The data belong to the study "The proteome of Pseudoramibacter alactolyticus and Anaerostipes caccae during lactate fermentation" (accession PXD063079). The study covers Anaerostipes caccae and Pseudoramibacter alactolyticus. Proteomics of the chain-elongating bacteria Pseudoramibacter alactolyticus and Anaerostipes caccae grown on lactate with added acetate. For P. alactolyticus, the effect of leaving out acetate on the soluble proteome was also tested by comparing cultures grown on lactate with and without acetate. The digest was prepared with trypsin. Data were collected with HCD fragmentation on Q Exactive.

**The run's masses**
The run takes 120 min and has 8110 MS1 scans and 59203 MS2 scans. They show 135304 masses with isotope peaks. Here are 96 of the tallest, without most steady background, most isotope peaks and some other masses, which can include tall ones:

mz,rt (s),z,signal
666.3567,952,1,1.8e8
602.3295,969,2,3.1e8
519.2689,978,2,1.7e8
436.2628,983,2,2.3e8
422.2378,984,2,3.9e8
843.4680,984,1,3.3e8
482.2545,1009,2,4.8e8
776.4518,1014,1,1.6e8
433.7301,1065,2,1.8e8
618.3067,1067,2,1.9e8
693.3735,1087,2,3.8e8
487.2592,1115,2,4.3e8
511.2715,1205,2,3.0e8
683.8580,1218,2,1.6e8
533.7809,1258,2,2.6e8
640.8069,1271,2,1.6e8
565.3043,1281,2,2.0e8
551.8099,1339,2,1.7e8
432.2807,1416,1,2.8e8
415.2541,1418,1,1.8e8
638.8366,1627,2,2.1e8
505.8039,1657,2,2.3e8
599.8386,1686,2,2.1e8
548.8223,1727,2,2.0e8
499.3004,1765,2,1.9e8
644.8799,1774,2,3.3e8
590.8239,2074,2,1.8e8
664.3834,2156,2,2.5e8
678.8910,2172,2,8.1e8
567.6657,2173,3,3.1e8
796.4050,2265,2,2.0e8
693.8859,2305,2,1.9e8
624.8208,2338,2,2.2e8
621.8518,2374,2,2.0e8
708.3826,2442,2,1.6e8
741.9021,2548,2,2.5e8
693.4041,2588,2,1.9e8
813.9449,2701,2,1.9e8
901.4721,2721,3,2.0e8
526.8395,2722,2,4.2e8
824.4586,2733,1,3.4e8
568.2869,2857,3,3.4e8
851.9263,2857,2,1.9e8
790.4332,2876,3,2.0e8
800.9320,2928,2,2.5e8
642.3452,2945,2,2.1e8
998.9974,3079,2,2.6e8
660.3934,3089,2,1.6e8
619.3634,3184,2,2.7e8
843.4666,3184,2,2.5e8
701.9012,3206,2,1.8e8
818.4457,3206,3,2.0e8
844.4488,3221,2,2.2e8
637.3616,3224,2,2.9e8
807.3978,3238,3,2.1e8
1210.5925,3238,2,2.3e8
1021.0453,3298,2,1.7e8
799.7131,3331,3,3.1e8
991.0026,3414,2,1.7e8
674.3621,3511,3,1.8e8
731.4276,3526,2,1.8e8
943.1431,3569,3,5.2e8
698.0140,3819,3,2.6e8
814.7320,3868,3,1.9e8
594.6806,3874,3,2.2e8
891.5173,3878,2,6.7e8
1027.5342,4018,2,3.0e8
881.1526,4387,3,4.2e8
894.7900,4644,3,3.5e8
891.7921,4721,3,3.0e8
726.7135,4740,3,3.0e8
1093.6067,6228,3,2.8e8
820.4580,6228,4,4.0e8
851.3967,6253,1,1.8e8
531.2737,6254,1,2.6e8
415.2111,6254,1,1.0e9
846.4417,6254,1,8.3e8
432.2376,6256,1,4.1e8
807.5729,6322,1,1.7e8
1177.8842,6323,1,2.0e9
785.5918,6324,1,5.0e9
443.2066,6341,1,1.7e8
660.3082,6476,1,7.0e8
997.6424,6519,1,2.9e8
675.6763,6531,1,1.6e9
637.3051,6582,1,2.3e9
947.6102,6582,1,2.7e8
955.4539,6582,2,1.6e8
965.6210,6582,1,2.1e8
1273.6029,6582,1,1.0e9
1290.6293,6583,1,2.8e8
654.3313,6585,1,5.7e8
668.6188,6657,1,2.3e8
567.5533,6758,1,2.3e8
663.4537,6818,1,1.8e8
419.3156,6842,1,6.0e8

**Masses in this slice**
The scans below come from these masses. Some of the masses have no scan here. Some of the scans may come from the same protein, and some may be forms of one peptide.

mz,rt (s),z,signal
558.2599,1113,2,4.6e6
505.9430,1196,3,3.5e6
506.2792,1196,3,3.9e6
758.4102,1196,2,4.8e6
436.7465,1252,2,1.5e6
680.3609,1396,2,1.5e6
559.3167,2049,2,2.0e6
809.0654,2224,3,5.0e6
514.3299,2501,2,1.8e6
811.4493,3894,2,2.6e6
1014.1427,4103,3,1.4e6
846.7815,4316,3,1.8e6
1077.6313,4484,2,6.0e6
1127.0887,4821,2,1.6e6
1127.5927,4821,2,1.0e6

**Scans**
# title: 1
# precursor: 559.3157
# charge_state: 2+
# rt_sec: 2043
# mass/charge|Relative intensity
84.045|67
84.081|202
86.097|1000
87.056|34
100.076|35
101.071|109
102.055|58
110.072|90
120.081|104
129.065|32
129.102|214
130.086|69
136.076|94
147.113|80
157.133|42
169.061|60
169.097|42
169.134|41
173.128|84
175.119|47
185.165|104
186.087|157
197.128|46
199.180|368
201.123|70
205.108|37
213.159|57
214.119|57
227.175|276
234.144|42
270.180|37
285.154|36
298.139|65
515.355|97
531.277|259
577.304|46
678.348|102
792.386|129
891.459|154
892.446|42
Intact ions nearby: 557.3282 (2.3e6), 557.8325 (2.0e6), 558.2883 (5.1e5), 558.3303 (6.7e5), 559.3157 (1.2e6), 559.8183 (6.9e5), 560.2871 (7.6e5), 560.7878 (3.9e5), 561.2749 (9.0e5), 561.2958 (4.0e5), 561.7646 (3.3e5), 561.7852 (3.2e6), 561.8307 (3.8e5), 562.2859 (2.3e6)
Peak identities: y1 147.113 | y2 234.144 | y5 531.277 | y6 678.348 | y7 792.386 | y8 891.459 | b2 227.175 | y1-H2O 129.102 | y1-NH3 130.086 | a2 199.180 | int(PA) 169.097 | int(LV-CO) 185.165 | int(LV) 213.159 | int(VN) 214.119 | int(PAE) 298.139 | immonium E-H2O 84.045 | immonium K-NH3 84.081 | immonium L/I 86.097 | immonium N 87.056 | immonium E 102.055 | immonium F 120.081
Proposed sequence: LLVNFPAESK (confidence 0.95)

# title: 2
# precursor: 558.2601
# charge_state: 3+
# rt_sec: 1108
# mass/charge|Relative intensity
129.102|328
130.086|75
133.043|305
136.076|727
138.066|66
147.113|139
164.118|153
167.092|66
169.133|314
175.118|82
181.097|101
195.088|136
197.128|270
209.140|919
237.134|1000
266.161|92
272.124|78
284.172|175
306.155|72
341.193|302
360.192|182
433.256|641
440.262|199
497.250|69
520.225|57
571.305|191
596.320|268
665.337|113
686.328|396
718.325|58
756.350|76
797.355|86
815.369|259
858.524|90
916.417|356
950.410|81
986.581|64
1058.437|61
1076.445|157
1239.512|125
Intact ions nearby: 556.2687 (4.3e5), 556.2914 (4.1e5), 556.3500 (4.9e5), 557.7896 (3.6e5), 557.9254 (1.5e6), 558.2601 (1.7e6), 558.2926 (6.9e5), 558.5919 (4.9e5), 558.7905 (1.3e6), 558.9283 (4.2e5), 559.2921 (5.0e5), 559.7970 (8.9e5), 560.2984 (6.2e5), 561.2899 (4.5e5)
Peak identities: y1 147.113 | y2 284.172 | y3 341.193 | y4 440.262 | y5 571.305 | y6 686.328 | y7 815.369 | y8 916.417 | y9 1076.445 | y10 1239.512 | y12++ 718.325 | b2 237.134 | b4 433.256 | b5 596.320 | b6 756.350 | y1-H2O 129.102 | y1-NH3 130.086 | y2-H2O 266.161 | y7-H2O 797.355 | y9-H2O 1058.437 | a2 209.140 | int(GH-CO) 167.092 | int(VP-CO) 169.133 | int(GH) 195.088 | int(VP) 197.128 | int(PVY) 360.192 | int(PVYC[Carbamidomethyl]) 520.225 | immonium C(cam) 133.043 | immonium Y 136.076
Proposed sequence: HVPVYC[Carbamidomethyl]TEDMVGHK via the M+1 peak (confidence 0.99)

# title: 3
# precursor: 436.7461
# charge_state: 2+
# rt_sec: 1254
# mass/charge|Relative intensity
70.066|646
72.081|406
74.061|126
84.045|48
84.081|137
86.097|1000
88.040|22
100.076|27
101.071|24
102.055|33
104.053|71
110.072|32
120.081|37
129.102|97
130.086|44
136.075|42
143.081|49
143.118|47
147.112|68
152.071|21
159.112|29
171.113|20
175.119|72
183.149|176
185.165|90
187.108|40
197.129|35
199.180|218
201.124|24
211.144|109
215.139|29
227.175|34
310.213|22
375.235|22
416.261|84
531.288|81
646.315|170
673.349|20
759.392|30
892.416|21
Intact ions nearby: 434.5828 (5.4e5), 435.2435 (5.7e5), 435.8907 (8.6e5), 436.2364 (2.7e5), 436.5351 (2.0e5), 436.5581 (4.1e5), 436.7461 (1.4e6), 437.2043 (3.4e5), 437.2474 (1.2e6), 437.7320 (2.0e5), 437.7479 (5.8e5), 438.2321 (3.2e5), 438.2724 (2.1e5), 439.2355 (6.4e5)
Peak identities: y1 175.119 | y4 416.261 | y5 531.288 | y6 646.315 | y7 759.392 | b2 227.175 | a2 199.180 | immonium L/I 86.097 | immonium D 88.040
Proposed sequence: LIDDAGLR (confidence 0.85) / something unlisted (confidence 0.15)

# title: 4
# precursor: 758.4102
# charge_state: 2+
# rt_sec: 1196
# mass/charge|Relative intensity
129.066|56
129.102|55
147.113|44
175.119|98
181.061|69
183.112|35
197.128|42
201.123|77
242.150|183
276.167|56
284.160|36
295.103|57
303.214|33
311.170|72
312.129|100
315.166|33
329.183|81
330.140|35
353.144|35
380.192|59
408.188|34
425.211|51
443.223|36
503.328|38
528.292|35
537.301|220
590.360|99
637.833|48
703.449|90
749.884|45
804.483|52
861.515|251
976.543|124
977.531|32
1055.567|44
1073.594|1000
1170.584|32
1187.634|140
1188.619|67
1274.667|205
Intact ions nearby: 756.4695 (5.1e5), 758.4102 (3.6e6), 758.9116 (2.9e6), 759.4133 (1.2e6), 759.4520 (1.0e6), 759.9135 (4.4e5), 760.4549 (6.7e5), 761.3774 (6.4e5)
Peak identities: y1 175.119 | y2 303.214 | y4 503.328 | y5 590.360 | y6 703.449 | y7 804.483 | y8 861.515 | y9 976.543 | y10 1073.594 | y10++ 537.301 | y11 1187.634 | y12 1274.667 | y12++ 637.833 | b2 129.066 | b3 242.150 | b4 329.183 | b5 443.223 | y10-H2O++ 528.292 | b4-H2O 311.170 | b5-H2O 425.211 | precursor-NH3++ 749.884 | int(IS-H2O) 183.112 | int(IS) 201.123 | int(ISN) 315.166
Proposed sequence: GAISNPDGTISSIKR (confidence 0.99)

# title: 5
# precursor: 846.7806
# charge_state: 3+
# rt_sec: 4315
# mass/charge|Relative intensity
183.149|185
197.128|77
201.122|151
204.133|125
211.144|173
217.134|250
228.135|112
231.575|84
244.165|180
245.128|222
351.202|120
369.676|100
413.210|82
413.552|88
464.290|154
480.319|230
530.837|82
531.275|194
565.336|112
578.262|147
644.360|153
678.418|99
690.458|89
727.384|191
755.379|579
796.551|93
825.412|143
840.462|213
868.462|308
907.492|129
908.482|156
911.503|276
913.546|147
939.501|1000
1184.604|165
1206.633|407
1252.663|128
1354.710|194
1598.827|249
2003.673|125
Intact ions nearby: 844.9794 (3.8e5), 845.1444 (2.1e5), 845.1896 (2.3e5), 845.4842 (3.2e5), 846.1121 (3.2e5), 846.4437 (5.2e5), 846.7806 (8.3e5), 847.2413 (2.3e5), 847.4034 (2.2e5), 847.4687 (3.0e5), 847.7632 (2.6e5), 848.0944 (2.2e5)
Peak identities: y2 204.133 | y3 351.202 | y4 464.290 | y5 565.336 | y6 678.418 | y8 907.492 | y11 1206.633 | b8 755.379 | b9 868.462 | b10 939.501 | b8-NH3++ 369.676 | a8 727.384 | a10 911.503 | int(PF-CO) 217.134 | int(NL) 228.135 | int(PF) 245.128 | int(PFFGE) 578.262
Proposed sequence: AGRDNLGAIAPFFGELNDLTLFGK via the M+2 peak (confidence 0.90)

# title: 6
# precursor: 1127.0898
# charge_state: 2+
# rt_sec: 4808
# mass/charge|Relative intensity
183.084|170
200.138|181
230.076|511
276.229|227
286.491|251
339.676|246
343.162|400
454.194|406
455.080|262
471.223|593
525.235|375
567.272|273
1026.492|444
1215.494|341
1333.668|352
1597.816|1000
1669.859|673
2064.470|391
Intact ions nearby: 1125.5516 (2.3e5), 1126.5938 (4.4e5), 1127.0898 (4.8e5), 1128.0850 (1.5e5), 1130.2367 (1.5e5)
Peak identities: y14 1597.816 | b2 230.076 | b3 343.162 | b5 471.223 | b5-NH3 454.194 | b6-NH3 567.272
Proposed sequence: DNLGAIAPFFGELNDLTLFGK via the M+1 peak (confidence 0.60) / something unlisted (confidence 0.40)

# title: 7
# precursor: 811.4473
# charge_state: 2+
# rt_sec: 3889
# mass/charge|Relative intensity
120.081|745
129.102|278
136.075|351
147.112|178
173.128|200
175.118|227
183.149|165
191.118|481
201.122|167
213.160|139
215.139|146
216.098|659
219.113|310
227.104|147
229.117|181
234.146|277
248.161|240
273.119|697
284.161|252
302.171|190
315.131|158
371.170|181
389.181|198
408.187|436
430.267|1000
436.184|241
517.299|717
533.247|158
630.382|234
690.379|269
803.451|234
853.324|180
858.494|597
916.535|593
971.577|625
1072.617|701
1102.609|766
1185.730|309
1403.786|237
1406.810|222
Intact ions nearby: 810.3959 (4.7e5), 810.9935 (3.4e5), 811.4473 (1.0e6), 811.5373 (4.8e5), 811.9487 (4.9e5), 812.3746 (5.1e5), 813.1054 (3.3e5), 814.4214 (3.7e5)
Peak identities: y1 147.112 | y2 234.146 | y4 430.267 | y5 517.299 | y6 630.382 | y8 858.494 | y9 971.577 | y10 1102.609 | y13 1403.786 | b2 219.113 | y1-H2O 129.102 | b4-H2O 389.181 | a2 191.118 | int(SL-CO) 173.128 | int(SL) 201.122 | int(LD) 229.117 | int(SPV) 284.161 | int(TSL) 302.171 | immonium F 120.081
Proposed sequence: AFTSLMLDLISPVSK (confidence 0.99)

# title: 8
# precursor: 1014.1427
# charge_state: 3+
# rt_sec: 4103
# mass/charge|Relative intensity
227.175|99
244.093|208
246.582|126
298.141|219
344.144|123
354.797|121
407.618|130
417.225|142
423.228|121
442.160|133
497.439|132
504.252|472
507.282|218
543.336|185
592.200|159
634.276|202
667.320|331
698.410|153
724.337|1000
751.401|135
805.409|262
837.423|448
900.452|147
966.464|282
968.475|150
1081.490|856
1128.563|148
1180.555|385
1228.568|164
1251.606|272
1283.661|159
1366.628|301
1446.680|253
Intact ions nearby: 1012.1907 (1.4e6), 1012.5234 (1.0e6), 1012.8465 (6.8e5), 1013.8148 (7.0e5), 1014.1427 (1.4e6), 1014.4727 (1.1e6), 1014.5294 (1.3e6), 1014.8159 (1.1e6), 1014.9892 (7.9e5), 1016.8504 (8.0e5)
Peak identities: y3 417.225 | y4 504.252 | y5 667.320 | y6 724.337 | y7 837.423 | y8 966.464 | y9 1081.490 | y10 1180.555 | y11 1251.606 | y12 1366.628 | b12 1446.680 | b3-H2O 298.141 | int(QD) 244.093 | int(VDE) 344.144 | int(YYD) 442.160
Proposed sequence: DTVYYDKELVGYVQDAVDELGYSNQR via the M+1 peak (confidence 0.65) / DTVYYDKELVGYVQ[Deamidated]DAVDELGYSNQR (confidence 0.25)

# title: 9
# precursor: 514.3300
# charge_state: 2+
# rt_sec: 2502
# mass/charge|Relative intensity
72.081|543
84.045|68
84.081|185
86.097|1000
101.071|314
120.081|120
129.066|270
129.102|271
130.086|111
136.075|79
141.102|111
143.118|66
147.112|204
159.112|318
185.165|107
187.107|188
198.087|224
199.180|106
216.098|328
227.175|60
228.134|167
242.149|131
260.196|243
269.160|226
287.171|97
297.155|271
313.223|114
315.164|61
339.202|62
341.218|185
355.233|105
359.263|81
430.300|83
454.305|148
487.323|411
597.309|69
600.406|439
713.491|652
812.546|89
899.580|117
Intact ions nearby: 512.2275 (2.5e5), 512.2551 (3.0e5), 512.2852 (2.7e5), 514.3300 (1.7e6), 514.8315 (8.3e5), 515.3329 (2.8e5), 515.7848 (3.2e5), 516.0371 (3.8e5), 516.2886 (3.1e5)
Peak identities: y1 147.112 | y2 260.196 | y3 359.263 | y4 430.300 | y5 487.323 | y6 600.406 | y7 713.491 | y9 899.580 | b2 129.066 | b3 216.098 | b4 315.164 | y1-H2O 129.102 | y1-NH3 130.086 | b3-H2O 198.087 | b4-H2O 297.155 | a2 101.071 | a4 287.171 | int(SV-CO) 159.112 | int(SV) 187.107 | int(LL-CO) 199.180 | int(LL) 227.175 | int(GAV) 228.134 | int(LGA) 242.149 | int(LGAV) 341.218 | int(LLGA) 355.233 | immonium V 72.081 | immonium K-NH3 84.081 | immonium L/I 86.097
Proposed sequence: GASVLLGAVLK (confidence 0.99)

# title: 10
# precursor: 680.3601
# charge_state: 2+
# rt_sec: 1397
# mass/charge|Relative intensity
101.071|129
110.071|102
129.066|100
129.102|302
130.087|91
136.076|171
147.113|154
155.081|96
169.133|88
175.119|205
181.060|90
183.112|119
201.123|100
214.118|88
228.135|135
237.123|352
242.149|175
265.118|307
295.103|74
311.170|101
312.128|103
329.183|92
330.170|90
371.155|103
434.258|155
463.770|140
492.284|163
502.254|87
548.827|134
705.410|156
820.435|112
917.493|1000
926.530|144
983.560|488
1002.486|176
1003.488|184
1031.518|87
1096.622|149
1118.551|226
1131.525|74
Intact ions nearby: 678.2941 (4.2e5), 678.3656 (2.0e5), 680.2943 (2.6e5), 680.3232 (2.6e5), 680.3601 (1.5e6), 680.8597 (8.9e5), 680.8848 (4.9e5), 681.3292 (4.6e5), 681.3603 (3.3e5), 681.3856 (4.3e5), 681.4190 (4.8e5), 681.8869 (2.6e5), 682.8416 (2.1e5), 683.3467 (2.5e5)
Relative to scan 4, this peptide measures about 156.10 Da lighter. Recurring here: scan 4's b2, b3 and b4. Shifted by that mass: scan 4's y2 to 147.113 (y1 here), y5 to 434.258 (y4 here), y8 to 705.410 (y7 here), y9 to 820.435 (y8 here), y10 to 917.493 (y9 here).
Peak identities: y1 147.113 | y4 434.258 | y7 705.410 | y8 820.435 | y9 917.493 | y10 1031.518 | y11 1118.551 | b2 129.066 | b3 242.149 | b4 329.183 | y1-H2O 129.102 | y1-NH3 130.087 | b4-H2O 311.170 | a2 101.071 | int(PDGT) 371.155
Proposed sequence: GAISNPDGTISSIK (confidence 0.99)

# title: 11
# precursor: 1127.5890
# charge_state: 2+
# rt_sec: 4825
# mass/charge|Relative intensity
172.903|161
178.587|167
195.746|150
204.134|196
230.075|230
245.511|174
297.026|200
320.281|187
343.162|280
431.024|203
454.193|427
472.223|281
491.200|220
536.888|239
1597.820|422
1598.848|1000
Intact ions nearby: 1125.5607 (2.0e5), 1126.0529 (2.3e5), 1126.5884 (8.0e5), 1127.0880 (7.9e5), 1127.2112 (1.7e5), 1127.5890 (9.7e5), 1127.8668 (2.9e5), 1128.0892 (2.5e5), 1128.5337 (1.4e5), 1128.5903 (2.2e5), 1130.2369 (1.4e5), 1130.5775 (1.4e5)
Peak identities: y2 204.134 | y14 1597.820 | b2 230.075 | b3 343.162 | b5-NH3 454.193
Proposed sequence: DNLGAIAPFFGELNDLTLFGK via the M+2 peak (confidence 0.60) / something unlisted (confidence 0.40)

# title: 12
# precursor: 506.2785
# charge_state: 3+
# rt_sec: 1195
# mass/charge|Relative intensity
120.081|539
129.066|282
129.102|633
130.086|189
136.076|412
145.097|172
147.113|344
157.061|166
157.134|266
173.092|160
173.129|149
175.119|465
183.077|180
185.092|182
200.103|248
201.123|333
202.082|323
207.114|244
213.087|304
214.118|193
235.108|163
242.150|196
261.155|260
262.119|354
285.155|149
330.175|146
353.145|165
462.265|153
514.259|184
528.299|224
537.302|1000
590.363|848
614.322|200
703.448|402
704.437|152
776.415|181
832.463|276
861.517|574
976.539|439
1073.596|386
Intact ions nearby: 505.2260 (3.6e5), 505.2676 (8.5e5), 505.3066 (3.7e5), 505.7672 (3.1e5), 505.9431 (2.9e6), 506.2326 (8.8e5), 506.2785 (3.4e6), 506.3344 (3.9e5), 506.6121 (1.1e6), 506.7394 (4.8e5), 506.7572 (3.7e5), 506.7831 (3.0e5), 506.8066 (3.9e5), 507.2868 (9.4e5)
Peak identities: y1 175.119 | y5 590.363 | y6 703.448 | y8 861.517 | y9 976.539 | y10 1073.596 | y10++ 537.302 | b2 129.066 | b3 242.150 | y10-H2O++ 528.299
Proposed sequence: GAISNPDGTISSIKR via the M+1 peak (confidence 0.99)

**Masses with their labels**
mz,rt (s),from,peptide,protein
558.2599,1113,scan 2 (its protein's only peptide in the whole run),HVPVYC[Carbamidomethyl]TEDMVGHK via the M+1 peak,rpsS (rests on one peptide)
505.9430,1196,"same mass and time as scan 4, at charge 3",GAISNPDGTISSIKR,dnaK
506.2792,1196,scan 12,GAISNPDGTISSIKR via the M+1 peak,dnaK
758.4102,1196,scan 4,GAISNPDGTISSIKR,dnaK
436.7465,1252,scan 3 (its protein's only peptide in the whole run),LIDDAGLR,murB (rests on one peptide)
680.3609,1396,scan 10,GAISNPDGTISSIK,dnaK
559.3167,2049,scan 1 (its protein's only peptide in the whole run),LLVNFPAESK,DJ-1/PfpI family protein (E6MHZ7) (rests on one peptide)
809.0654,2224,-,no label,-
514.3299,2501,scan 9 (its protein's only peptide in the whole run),GASVLLGAVLK,"Amidase, hydantoinase/carbamoylase family (E6ME52) (rests on one peptide)"
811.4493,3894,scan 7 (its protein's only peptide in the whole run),AFTSLMLDLISPVSK,YaiI/YqxD family protein (E6MH56) (rests on one peptide)
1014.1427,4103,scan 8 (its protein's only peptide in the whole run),DTVYYDKELVGYVQDAVDELGYSNQR via the M+1 peak (uncertain),"Amidase, hydantoinase/carbamoylase family (E6ME52) (rests on one peptide)"
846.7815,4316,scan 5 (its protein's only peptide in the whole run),AGRDNLGAIAPFFGELNDLTLFGK via the M+2 peak,Cupin domain protein (E6MK47) (rests on one peptide)
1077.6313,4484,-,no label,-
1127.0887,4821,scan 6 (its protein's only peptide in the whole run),DNLGAIAPFFGELNDLTLFGK via the M+1 peak (uncertain),"Cupin domain protein (E6MK47), if the peptide is right (rests on one peptide)"
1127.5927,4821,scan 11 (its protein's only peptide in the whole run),DNLGAIAPFFGELNDLTLFGK via the M+2 peak (uncertain),"Cupin domain protein (E6MK47), if the peptide is right (rests on one peptide)"

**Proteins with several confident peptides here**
- Scans 4, 10 and 12: 2 peptides of Chaperone protein DnaK (dnaK, E6MK02). These scans cover residues 58-72 of its 615 residues.
- Scans 8 and 9: 2 peptides of Amidase, hydantoinase/carbamoylase family (HMP0721_0285, E6ME52). These scans cover residues 334-359 and 404-414 of its 419 residues.